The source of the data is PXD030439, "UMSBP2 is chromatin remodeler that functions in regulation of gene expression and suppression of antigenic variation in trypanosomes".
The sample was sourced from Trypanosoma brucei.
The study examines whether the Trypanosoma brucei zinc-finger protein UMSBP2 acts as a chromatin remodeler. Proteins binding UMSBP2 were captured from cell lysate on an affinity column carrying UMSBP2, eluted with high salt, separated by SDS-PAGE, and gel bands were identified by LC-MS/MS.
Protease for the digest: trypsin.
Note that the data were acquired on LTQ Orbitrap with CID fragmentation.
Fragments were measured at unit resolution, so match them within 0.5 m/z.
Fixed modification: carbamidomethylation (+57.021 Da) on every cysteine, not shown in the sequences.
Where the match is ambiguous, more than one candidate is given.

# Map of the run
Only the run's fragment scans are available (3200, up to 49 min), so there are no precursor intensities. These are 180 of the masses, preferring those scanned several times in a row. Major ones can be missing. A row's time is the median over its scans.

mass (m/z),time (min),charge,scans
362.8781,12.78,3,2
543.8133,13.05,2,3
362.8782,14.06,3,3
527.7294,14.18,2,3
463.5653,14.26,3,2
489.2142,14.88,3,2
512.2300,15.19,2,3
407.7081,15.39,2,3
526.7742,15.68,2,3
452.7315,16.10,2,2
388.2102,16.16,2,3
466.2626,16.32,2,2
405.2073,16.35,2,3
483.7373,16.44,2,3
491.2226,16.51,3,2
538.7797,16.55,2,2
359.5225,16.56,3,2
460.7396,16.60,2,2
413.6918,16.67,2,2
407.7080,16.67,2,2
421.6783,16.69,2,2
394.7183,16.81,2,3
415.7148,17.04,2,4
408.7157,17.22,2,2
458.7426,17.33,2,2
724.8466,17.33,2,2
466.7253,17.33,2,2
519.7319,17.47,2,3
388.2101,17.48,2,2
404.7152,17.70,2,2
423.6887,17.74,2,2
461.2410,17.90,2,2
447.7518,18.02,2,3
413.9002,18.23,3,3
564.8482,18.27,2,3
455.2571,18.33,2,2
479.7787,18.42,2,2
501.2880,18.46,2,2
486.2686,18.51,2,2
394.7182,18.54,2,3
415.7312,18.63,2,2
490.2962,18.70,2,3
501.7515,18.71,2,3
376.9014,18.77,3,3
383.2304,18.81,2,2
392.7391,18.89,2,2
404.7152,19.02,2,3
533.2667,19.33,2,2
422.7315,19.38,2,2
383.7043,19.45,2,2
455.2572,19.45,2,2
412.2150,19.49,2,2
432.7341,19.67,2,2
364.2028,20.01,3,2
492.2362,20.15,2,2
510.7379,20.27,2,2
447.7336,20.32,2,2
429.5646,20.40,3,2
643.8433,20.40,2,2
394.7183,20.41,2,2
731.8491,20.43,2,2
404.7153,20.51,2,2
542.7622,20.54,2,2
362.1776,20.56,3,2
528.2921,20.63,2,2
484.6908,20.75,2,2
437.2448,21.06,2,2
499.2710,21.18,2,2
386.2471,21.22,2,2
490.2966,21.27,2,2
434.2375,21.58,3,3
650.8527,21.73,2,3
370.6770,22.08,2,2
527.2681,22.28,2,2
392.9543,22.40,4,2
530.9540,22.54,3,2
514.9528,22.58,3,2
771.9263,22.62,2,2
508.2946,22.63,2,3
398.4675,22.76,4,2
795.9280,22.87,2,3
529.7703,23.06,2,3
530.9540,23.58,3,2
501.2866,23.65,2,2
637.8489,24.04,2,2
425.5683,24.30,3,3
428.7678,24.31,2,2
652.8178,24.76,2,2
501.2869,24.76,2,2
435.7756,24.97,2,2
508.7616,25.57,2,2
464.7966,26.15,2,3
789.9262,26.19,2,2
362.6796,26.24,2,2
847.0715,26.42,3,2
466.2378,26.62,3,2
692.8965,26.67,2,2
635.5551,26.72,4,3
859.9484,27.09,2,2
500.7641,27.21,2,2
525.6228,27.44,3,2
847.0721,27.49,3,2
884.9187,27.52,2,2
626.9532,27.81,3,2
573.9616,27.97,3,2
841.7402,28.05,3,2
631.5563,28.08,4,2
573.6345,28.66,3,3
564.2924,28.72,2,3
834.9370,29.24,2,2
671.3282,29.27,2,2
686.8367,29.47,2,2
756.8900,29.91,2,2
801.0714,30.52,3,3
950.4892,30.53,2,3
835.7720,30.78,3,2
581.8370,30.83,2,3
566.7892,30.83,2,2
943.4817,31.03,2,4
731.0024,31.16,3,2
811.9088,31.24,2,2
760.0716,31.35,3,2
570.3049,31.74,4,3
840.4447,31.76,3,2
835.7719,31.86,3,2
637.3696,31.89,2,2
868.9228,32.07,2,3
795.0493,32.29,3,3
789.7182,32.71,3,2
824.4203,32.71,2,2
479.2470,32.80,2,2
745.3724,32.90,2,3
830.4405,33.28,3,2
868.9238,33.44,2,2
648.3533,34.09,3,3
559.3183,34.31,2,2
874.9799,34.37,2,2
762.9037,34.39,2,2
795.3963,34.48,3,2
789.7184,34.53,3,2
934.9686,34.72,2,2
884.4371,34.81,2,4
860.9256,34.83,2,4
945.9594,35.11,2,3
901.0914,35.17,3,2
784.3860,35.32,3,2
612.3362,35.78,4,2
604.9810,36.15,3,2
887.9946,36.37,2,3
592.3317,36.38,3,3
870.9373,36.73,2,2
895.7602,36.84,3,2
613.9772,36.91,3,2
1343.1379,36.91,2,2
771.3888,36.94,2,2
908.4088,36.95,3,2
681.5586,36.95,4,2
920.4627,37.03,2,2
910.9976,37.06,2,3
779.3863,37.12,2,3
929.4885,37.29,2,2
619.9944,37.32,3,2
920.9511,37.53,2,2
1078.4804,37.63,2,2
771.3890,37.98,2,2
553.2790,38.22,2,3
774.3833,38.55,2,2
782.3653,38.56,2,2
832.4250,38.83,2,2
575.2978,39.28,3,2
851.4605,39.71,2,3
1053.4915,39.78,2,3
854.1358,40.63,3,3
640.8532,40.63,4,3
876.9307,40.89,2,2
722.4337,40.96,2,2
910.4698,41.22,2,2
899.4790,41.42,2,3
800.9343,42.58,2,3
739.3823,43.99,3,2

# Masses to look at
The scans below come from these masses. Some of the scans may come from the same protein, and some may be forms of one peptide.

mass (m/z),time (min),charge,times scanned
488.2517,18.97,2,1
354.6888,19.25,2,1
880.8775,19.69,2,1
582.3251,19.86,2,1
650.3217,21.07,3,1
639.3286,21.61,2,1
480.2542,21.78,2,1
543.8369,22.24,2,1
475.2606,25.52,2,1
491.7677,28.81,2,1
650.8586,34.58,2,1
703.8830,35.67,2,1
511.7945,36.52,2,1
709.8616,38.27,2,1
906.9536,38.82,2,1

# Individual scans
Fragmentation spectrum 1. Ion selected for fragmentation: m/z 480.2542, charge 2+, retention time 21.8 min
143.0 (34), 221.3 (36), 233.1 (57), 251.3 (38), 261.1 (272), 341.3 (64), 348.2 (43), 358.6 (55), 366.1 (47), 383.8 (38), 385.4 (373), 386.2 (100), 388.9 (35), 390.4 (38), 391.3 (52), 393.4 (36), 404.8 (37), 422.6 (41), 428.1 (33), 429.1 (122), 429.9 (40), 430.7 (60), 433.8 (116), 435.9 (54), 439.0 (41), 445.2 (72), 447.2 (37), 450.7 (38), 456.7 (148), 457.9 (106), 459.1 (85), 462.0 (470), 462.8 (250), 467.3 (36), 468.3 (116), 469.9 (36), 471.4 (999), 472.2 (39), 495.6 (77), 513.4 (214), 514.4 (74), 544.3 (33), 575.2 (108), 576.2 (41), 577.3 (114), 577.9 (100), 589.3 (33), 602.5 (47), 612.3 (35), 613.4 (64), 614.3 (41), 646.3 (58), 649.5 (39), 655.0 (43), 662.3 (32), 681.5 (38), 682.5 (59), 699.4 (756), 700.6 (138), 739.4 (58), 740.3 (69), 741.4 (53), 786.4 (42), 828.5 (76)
Proposed sequence: MESVQPLR
Match confidence: 0.99
Source protein: MYND-type domain-containing protein (Tb07.21H15.320, Q57XS7)
Identified fragments: 233.1 -> a2, 261.1 -> b2, 348.2 -> b3, 385.4 -> y3, 386.2 -> y3 iso1, 429.1 -> b4-H2O, 447.2 -> b4, 471.4 -> prec-H2O²⁺, 513.4 -> y4, 514.4 -> y4 iso1, 575.2 -> b5, 576.2 -> b5 iso1, 681.5 -> y6-H2O, 682.5 -> y6-NH3, 699.4 -> y6, 700.6 -> y6 iso1, 828.5 -> y7

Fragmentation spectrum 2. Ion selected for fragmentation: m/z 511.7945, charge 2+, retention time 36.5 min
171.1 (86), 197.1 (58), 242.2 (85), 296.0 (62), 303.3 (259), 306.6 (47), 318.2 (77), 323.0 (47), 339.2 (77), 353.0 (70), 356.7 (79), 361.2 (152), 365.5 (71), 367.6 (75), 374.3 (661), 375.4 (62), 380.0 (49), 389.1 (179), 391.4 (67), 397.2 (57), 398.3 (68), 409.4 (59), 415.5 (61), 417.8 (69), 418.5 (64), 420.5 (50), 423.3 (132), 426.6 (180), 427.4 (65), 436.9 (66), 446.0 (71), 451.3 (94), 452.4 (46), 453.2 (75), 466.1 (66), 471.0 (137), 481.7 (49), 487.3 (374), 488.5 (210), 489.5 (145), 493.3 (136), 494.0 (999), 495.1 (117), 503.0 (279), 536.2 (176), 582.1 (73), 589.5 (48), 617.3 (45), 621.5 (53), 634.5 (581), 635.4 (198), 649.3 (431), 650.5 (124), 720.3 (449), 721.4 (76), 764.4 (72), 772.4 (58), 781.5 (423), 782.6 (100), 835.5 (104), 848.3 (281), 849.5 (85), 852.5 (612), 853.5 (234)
Proposed sequence: GIAFFLAQR
Match confidence: 0.99
Source protein: MYND-type domain-containing protein (Tb07.21H15.320, Q57XS7)
Identified fragments: 171.1 -> b2, 242.2 -> b3, 303.3 -> y2, 361.2 -> a4, 374.3 -> y3, 375.4 -> y3 iso1, 389.1 -> b4, 487.3 -> y4, 503.0 -> prec-H2O²⁺, 536.2 -> b5, 617.3 -> y5-NH3, 634.5 -> y5, 635.4 -> y5 iso1, 649.3 -> b6, 720.3 -> b7, 721.4 -> b7 iso1, 764.4 -> y6-NH3, 781.5 -> y6, 782.6 -> y6 iso1, 835.5 -> y7-NH3, 848.3 -> b8, 849.5 -> b8 iso1, 852.5 -> y7, 853.5 -> y7 iso1

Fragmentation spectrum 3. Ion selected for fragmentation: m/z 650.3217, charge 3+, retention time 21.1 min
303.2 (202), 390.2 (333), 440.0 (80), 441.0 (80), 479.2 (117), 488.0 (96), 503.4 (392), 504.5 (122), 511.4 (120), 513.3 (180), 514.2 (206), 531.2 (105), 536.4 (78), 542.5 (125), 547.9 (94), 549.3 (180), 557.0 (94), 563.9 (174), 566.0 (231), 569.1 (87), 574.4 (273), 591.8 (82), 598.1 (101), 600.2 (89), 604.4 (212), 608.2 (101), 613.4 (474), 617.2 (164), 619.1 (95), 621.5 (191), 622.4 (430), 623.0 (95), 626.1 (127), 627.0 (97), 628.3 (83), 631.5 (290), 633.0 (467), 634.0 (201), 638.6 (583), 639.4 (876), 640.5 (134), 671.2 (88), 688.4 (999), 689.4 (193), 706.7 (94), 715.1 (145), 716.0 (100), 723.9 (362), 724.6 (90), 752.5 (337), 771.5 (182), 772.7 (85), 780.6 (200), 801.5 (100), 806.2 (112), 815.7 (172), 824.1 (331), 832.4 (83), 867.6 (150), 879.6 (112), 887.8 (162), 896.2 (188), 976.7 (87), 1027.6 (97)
Proposed sequence: SAGANDRNSTSSINAISGAR
Match confidence: 0.99
Source protein: MYND-type domain-containing protein (Tb07.21H15.320, Q57XS7)
Identified fragments: 303.2 -> y3, 390.2 -> y4, 503.4 -> y5, 504.5 -> y5 iso1, 574.4 -> y6, 622.4 -> b13-H2O²⁺, 631.5 -> b13²⁺, 639.4 -> y13²⁺, 688.4 -> y7, 689.4 -> y7 iso1, 723.9 -> b15²⁺, 771.5 -> b16-H2O²⁺, 780.6 -> b16²⁺, 801.5 -> y8, 824.1 -> b17²⁺, 832.4 -> y16²⁺, 867.6 -> y17²⁺, 896.2 -> y18²⁺

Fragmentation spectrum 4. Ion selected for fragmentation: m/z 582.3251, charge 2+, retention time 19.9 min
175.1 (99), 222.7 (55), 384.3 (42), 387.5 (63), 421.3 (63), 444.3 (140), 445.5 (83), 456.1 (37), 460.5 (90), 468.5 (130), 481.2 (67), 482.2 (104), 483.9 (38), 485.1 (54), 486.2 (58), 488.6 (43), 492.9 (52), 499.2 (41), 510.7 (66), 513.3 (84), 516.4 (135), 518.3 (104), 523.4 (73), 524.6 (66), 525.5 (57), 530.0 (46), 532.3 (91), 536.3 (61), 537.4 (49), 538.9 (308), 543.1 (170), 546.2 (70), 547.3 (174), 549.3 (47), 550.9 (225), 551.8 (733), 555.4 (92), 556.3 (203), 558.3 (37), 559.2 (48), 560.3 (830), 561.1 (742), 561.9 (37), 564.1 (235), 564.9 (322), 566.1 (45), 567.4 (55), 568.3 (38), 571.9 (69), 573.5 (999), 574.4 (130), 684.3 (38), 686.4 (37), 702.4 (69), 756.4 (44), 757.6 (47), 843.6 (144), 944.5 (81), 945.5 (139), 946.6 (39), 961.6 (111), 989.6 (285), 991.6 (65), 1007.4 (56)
Proposed sequence: TTTSSLELRR
Match confidence: 0.98
Source protein: MYND-type domain-containing protein (Tb07.21H15.320, Q57XS7)
Identified fragments: 175.1 -> y1 or a2, 387.5 -> y6²⁺, 444.3 -> y3, 532.3 -> y9²⁺, 555.4 -> y4-H2O, 556.3 -> y4-NH3, 686.4 -> y5, 702.4 -> b7-H2O, 756.4 -> y6-NH3, 843.6 -> y7-NH3, 944.5 -> y8-NH3, 961.6 -> y8, 989.6 -> b9

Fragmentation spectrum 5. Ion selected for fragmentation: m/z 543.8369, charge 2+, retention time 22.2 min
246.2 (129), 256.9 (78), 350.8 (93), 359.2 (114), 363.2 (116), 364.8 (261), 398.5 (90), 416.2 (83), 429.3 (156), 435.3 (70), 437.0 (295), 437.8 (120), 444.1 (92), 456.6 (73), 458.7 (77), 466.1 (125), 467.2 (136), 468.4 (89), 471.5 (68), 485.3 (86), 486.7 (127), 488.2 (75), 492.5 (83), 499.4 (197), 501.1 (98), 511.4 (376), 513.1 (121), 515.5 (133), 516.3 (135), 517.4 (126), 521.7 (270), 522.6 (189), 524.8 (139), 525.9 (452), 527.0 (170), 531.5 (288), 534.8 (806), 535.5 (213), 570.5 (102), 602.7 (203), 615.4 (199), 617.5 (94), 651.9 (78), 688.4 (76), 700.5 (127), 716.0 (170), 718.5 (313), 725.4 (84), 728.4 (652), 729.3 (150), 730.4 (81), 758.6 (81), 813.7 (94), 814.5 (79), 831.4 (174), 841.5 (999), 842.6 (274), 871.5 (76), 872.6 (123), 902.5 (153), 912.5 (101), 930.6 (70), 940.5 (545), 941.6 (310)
Proposed sequence: RGIASATAIVK
Match confidence: 0.85
Runners-up: RSGVTNIIVK, 0.05
More than one sequence is compatible with the scan.
Source protein: ABC transporter, putative (Tb10.70.4330, Q38BS9)
Identified fragments for the leading candidate: 246.2 -> y2, 359.2 -> y3, 485.3 -> b5, 531.5 -> y5, 534.8 -> prec-H2O²⁺, 728.4 -> b8, 729.3 -> b8 iso1, 841.5 -> b9, 842.6 -> b9 iso1, 912.5 -> y10-H2O or a10, 930.6 -> y10, 940.5 -> b10, 941.6 -> b10 iso1

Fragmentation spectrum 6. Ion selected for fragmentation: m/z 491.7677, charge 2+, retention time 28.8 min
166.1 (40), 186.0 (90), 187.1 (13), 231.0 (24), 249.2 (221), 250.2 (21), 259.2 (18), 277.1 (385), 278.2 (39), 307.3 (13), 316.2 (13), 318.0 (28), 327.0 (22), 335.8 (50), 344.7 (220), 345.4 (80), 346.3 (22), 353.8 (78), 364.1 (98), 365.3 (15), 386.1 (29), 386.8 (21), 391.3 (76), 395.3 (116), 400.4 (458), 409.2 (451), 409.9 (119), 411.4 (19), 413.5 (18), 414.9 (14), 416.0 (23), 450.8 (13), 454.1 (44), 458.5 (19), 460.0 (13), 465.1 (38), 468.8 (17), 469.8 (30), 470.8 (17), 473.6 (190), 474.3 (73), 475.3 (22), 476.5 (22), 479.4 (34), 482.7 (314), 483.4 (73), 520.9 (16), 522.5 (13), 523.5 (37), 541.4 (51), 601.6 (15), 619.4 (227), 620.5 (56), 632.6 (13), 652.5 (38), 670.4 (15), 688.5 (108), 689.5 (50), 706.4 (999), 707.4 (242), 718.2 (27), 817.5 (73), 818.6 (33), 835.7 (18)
Proposed sequence: none found

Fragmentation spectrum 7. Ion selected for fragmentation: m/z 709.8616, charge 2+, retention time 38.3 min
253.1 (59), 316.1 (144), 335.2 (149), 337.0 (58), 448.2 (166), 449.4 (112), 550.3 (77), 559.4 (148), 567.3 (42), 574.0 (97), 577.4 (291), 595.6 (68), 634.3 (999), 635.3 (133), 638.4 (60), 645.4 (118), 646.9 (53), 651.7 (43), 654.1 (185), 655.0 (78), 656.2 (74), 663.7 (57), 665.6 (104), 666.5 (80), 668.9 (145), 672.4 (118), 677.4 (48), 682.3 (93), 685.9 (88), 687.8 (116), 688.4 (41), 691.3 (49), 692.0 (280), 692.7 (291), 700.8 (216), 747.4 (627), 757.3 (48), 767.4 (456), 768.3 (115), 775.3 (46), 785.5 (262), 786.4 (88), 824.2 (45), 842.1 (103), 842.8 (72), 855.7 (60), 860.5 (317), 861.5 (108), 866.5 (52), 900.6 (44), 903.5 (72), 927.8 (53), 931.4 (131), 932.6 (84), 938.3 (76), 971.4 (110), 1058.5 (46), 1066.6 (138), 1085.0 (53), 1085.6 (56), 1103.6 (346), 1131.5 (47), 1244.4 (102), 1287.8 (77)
Proposed sequence: WETAALLGELCR
Match confidence: 0.98
Source protein: MYND-type domain-containing protein (Tb07.21H15.320, Q57XS7)
Identified fragments: 316.1 -> b2, 335.2 -> y2, 448.2 -> y3, 559.4 -> b5 or y4-H2O, 577.4 -> y4, 634.3 -> y5, 635.3 -> y5 iso1, 672.4 -> b6, 700.8 -> prec-H2O²⁺, 747.4 -> y6, 767.4 -> b7-H2O, 768.3 -> b7-H2O iso1, 785.5 -> b7, 786.4 -> b7 iso1, 860.5 -> y7, 861.5 -> y7 iso1, 931.4 -> y8, 971.4 -> b9, 1066.6 -> b10-H2O, 1085.6 -> y10-H2O, 1103.6 -> y10

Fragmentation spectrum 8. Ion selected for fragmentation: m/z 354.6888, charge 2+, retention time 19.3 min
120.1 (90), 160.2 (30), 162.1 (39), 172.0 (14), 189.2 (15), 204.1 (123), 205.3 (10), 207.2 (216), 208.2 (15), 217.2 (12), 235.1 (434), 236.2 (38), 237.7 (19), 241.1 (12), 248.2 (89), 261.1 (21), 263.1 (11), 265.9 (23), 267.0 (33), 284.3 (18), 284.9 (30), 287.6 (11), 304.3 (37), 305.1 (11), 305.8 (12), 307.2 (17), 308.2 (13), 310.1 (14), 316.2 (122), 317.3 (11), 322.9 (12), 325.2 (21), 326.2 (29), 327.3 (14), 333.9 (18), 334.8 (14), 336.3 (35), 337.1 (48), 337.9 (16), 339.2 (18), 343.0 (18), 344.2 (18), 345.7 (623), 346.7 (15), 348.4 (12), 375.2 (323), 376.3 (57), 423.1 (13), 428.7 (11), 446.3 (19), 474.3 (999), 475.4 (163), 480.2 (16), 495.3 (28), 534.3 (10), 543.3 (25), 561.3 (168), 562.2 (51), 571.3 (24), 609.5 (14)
Proposed sequence: HPLPGST
Match confidence: 0.85
Runners-up: anything else, 0.15
Source protein: Uncharacterized protein (Tb09.211.0360, Q38EC3)
Identified fragments: 120.1 -> y1, 207.2 -> y2 or a2, 235.1 -> b2, 345.7 -> prec-H2O²⁺, 474.3 -> y5, 475.4 -> y5 iso1, 561.3 -> a6

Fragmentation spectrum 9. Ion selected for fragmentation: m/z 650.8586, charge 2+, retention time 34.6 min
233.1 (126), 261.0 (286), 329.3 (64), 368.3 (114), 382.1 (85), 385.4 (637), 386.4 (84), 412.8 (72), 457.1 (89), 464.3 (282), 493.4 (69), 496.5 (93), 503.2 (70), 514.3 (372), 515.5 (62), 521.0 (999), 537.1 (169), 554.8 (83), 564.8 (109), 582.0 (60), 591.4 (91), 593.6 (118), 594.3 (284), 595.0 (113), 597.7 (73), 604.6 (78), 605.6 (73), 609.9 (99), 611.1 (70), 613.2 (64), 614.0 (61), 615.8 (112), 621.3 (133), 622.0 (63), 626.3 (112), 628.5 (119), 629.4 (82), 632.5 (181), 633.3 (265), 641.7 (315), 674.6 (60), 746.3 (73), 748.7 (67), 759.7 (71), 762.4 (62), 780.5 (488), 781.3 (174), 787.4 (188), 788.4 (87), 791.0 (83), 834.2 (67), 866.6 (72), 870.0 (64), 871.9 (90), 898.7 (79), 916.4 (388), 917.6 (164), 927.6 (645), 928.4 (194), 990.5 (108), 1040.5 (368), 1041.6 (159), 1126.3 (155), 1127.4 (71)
Proposed sequence: LFLFEHEPLR
Match confidence: 0.99
Source protein: MYND-type domain-containing protein (Tb07.21H15.320, Q57XS7)
Identified fragments: 233.1 -> a2, 261.0 -> b2, 385.4 -> y3, 386.4 -> y3 iso1, 464.3 -> y7²⁺, 493.4 -> a4, 503.2 -> b4-H2O, 514.3 -> y4, 521.0 -> y8²⁺ or b4, 594.3 -> y9²⁺, 641.7 -> prec-H2O²⁺, 762.4 -> y6-H2O, 780.5 -> y6, 781.3 -> y6 iso1, 787.4 -> b6, 788.4 -> b6 iso1, 916.4 -> b7, 927.6 -> y7, 928.4 -> y7 iso1, 1040.5 -> y8, 1041.6 -> y8 iso1

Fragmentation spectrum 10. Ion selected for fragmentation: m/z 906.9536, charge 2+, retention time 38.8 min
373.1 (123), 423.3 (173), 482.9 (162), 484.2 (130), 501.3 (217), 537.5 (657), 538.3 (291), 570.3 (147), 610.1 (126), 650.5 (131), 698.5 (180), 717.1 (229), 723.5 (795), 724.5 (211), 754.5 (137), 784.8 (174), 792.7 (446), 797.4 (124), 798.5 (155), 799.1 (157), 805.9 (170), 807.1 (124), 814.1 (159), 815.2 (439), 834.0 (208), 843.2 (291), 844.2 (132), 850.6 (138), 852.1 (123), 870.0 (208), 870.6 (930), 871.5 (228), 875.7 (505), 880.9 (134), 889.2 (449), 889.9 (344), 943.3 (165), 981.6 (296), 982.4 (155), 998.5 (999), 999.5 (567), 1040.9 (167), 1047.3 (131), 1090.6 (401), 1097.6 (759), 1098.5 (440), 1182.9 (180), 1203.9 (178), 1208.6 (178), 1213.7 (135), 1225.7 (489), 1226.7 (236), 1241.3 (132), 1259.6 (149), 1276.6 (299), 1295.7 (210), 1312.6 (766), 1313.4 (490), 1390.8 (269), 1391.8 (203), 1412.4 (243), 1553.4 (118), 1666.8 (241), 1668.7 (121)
Proposed sequence: ASAGDVSQVQFWNYLK
Match confidence: 0.99
Source protein: Uncharacterized protein (Tb10.61.0950, Q387X0)
Identified fragments: 423.3 -> y3, 501.3 -> b6, 537.5 -> y4, 570.3 -> b7-H2O, 698.5 -> b8-H2O, 723.5 -> y5, 724.5 -> y5 iso1, 792.7 -> y13²⁺, 797.4 -> b9-H2O, 798.5 -> b9-NH3, 815.2 -> b9, 870.6 -> y6, 871.5 -> y6 iso1, 943.3 -> b10, 981.6 -> y7-NH3, 998.5 -> y7, 999.5 -> y7 iso1, 1090.6 -> b11, 1097.6 -> y8, 1098.5 -> y8 iso1, 1208.6 -> y9-NH3, 1225.7 -> y9, 1226.7 -> y9 iso1, 1259.6 -> b12-NH3, 1276.6 -> b12, 1295.7 -> y10-NH3, 1312.6 -> y10, 1313.4 -> y10 iso1, 1390.8 -> b13, 1391.8 -> b13 iso1, 1666.8 -> b15

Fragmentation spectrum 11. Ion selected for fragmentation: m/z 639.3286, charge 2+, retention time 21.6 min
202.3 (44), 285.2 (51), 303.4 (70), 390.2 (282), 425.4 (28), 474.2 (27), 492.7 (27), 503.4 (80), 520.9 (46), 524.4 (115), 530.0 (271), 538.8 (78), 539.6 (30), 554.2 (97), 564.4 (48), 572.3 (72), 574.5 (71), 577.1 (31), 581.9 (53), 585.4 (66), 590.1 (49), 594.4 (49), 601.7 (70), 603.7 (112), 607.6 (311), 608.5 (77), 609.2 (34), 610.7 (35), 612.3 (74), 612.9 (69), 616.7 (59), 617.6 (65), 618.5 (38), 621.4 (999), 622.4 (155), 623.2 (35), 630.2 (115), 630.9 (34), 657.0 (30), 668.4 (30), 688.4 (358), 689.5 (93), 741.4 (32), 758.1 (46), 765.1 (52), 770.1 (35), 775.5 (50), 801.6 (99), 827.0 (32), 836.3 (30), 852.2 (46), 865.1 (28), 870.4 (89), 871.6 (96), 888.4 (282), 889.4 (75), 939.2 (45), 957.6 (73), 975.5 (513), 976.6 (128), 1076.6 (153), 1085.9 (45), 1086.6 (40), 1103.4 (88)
Compared with scan 3, this peptide measures about 671.30 Da lighter. The peaks in common include that scan's y5, y6, y7 and y8.
Proposed sequence: NSTSSINAISGAR
Match confidence: 0.99
Source protein: MYND-type domain-containing protein (Tb07.21H15.320, Q57XS7)
Identified fragments: 390.2 -> y4 or b4, 503.4 -> y5, 530.0 -> y11-H2O²⁺, 538.8 -> y11²⁺, 572.3 -> b6-H2O, 574.5 -> y6, 630.2 -> prec-H2O²⁺, 688.4 -> y7, 689.5 -> y7 iso1, 775.5 -> b8, 801.6 -> y8, 870.4 -> b9-H2O, 871.6 -> b9-NH3 or y9-NH3, 888.4 -> b9 or y9, 975.5 -> y10, 976.6 -> y10 iso1, 1076.6 -> y11, 1086.6 -> b12-NH3

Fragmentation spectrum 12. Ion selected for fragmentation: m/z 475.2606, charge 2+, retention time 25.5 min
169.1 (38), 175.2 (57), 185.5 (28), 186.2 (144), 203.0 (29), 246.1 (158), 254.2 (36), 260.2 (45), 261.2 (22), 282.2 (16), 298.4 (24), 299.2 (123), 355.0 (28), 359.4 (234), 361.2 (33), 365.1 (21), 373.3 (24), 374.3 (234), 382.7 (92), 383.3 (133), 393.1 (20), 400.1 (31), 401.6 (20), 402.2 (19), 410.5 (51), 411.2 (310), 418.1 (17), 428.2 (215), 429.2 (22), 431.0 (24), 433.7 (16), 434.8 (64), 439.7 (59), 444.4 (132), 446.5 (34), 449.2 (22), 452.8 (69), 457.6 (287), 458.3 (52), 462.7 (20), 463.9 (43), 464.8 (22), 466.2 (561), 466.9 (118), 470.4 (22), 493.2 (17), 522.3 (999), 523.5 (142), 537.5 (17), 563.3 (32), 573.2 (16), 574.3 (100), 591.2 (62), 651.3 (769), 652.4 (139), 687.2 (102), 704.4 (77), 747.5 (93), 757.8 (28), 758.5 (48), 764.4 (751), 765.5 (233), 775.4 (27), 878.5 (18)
Proposed sequence: ANLEYLAR
Match confidence: 0.99
Source protein: MYND-type domain-containing protein (Tb07.21H15.320, Q57XS7)
Identified fragments: 169.1 -> b2-NH3, 175.2 -> y1, 186.2 -> b2, 246.1 -> y2, 299.2 -> b3, 359.4 -> y3, 382.7 -> y6²⁺, 411.2 -> b4-NH3, 428.2 -> b4, 429.2 -> b4 iso1, 439.7 -> y7²⁺, 466.2 -> prec-H2O²⁺, 522.3 -> y4, 523.5 -> y4 iso1, 563.3 -> a5, 574.3 -> b5-NH3, 591.2 -> b5, 651.3 -> y5, 652.4 -> y5 iso1, 704.4 -> b6, 747.5 -> y6-NH3 or a7, 758.5 -> b7-NH3, 764.4 -> y6, 765.5 -> y6 iso1, 775.4 -> b7

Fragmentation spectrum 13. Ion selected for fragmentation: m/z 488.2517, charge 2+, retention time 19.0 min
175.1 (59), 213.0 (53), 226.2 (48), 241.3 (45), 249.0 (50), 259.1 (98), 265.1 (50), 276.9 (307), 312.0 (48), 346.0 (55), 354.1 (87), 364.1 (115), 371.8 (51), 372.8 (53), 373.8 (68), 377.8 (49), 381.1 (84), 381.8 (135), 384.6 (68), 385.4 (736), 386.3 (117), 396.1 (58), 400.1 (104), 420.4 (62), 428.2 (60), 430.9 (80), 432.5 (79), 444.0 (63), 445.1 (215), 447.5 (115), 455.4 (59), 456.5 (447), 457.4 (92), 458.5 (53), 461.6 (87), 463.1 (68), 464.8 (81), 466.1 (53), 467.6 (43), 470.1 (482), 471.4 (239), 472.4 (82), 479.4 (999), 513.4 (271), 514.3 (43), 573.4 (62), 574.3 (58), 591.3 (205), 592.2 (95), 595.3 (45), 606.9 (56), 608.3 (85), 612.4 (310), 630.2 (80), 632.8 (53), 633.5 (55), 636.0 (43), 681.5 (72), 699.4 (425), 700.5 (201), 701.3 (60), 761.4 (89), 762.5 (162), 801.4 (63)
Against scan 1, this peptide measures about 16.00 Da heavier. Recurring here: that scan's y3, y4 and y6. Shifted by that mass: scan 1's b2 to 276.9, b3 to 364.1, b4 to 463.1, b5 to 591.3.
Proposed sequence: M(+15.99)ESVQPLR
Match confidence: 0.99
Source protein: MYND-type domain-containing protein (Tb07.21H15.320, Q57XS7)
Identified fragments: 175.1 -> y1, 259.1 -> b2-H2O, 276.9 -> b2, 346.0 -> b3-H2O, 364.1 -> b3, 385.4 -> y3, 386.3 -> y3 iso1, 445.1 -> b4-H2O, 463.1 -> b4, 479.4 -> prec-H2O²⁺, 513.4 -> y4, 514.3 -> y4 iso1, 591.3 -> b5, 592.2 -> b5 iso1, 595.3 -> y5-NH3, 612.4 -> y5, 681.5 -> y6-H2O, 699.4 -> y6, 700.5 -> y6 iso1, 801.4 -> b7

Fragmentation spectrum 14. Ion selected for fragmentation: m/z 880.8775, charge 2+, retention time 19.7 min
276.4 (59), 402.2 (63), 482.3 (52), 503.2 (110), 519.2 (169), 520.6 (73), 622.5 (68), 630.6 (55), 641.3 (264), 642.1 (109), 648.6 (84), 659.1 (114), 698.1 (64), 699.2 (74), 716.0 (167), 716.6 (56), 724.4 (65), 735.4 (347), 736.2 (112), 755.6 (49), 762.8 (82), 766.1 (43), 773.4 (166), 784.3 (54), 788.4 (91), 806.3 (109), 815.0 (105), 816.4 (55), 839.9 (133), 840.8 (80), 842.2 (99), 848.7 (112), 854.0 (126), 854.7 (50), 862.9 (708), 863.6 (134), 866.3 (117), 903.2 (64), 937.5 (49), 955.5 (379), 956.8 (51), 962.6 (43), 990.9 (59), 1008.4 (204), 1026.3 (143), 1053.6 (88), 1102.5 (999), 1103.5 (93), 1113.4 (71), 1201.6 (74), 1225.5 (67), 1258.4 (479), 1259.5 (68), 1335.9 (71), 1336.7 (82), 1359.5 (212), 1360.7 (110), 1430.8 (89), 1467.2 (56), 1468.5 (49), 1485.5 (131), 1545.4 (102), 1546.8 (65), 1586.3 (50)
Proposed sequence: NTDATGVM(+15.99)GYSEENTR
Match confidence: 0.99
Source protein: MYND-type domain-containing protein (Tb07.21H15.320, Q57XS7)
Identified fragments: 402.2 -> b4, 503.2 -> b5, 519.2 -> y4, 641.3 -> b7-H2O, 659.1 -> b7, 716.0 -> y13²⁺, 735.4 -> y6, 736.2 -> y6 iso1, 773.4 -> y14²⁺, 788.4 -> b8-H2O, 806.3 -> b8, 815.0 -> y15-H2O²⁺, 937.5 -> y8-H2O, 955.5 -> y8, 1008.4 -> b10-H2O, 1026.3 -> b10, 1102.5 -> y9, 1103.5 -> y9 iso1, 1113.4 -> b11, 1201.6 -> y10, 1225.5 -> b12-NH3, 1258.4 -> y11, 1259.5 -> y11 iso1, 1359.5 -> y12, 1360.7 -> y12 iso1, 1430.8 -> y13, 1468.5 -> b14-NH3, 1485.5 -> b14

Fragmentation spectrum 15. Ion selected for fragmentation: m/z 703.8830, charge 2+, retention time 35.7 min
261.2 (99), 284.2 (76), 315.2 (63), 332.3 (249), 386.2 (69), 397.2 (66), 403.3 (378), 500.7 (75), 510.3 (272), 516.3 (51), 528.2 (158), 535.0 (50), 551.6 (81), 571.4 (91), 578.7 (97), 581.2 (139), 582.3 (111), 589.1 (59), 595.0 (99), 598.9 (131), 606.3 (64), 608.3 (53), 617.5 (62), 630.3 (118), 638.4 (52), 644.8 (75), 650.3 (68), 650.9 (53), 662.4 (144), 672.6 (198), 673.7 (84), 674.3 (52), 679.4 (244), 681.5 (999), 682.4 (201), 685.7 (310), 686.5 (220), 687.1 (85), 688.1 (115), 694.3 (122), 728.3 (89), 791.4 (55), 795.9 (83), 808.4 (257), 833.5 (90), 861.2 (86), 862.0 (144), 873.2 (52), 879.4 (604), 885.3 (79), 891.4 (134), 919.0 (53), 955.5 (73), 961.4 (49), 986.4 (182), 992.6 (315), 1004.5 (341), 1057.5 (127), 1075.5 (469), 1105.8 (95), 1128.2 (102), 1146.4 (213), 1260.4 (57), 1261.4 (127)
Proposed sequence: AETILAEYIAANK
Match confidence: 0.99
Source protein: MYND-type domain-containing protein (Tb07.21H15.320, Q57XS7)
Identified fragments: 261.2 -> y2, 284.2 -> b3-H2O, 315.2 -> y3-NH3, 332.3 -> y3, 386.2 -> y4-NH3, 397.2 -> b4-H2O, 403.3 -> y4, 510.3 -> b5-H2O, 516.3 -> y5, 528.2 -> b5, 581.2 -> b6-H2O, 595.0 -> y11-H2O²⁺, 662.4 -> y6-NH3, 679.4 -> y6, 728.3 -> b7, 791.4 -> y7-NH3, 808.4 -> y7, 879.4 -> y8, 891.4 -> b8, 986.4 -> b9-H2O, 992.6 -> y9, 1004.5 -> b9, 1057.5 -> b10-H2O, 1075.5 -> b10, 1105.8 -> y10, 1146.4 -> b11

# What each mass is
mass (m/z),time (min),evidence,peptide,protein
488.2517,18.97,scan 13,M(+15.99)ESVQPLR,Tb07.21H15.320
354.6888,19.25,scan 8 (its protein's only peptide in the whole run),HPLPGST,Uncharacterized protein (Q38EC3) (rests on one peptide)
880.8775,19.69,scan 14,NTDATGVM(+15.99)GYSEENTR,Tb07.21H15.320
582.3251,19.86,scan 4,TTTSSLELRR,Tb07.21H15.320
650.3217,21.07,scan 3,SAGANDRNSTSSINAISGAR,Tb07.21H15.320
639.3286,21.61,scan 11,NSTSSINAISGAR,Tb07.21H15.320
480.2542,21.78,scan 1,MESVQPLR,Tb07.21H15.320
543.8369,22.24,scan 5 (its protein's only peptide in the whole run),RGIASATAIVK,"ABC transporter, putative (Q38BS9) (rests on one peptide)"
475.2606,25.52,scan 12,ANLEYLAR,Tb07.21H15.320
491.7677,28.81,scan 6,unknown,-
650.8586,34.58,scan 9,LFLFEHEPLR,Tb07.21H15.320
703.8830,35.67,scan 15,AETILAEYIAANK,Tb07.21H15.320
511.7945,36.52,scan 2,GIAFFLAQR,Tb07.21H15.320
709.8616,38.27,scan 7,WETAALLGELCR,Tb07.21H15.320
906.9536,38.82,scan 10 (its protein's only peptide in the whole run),ASAGDVSQVQFWNYLK,Uncharacterized protein (Q387X0) (rests on one peptide)

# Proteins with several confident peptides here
- Scans 1, 2, 3, 4, 7, 9, 11, 12, 13, 14 and 15: 10 peptides of MYND-type domain-containing protein (Tb07.21H15.320, Q57XS7). These scans cover residues 58-83, 91-99, 109-148, 169-176, 200-209 and 367-379 of its 443 residues.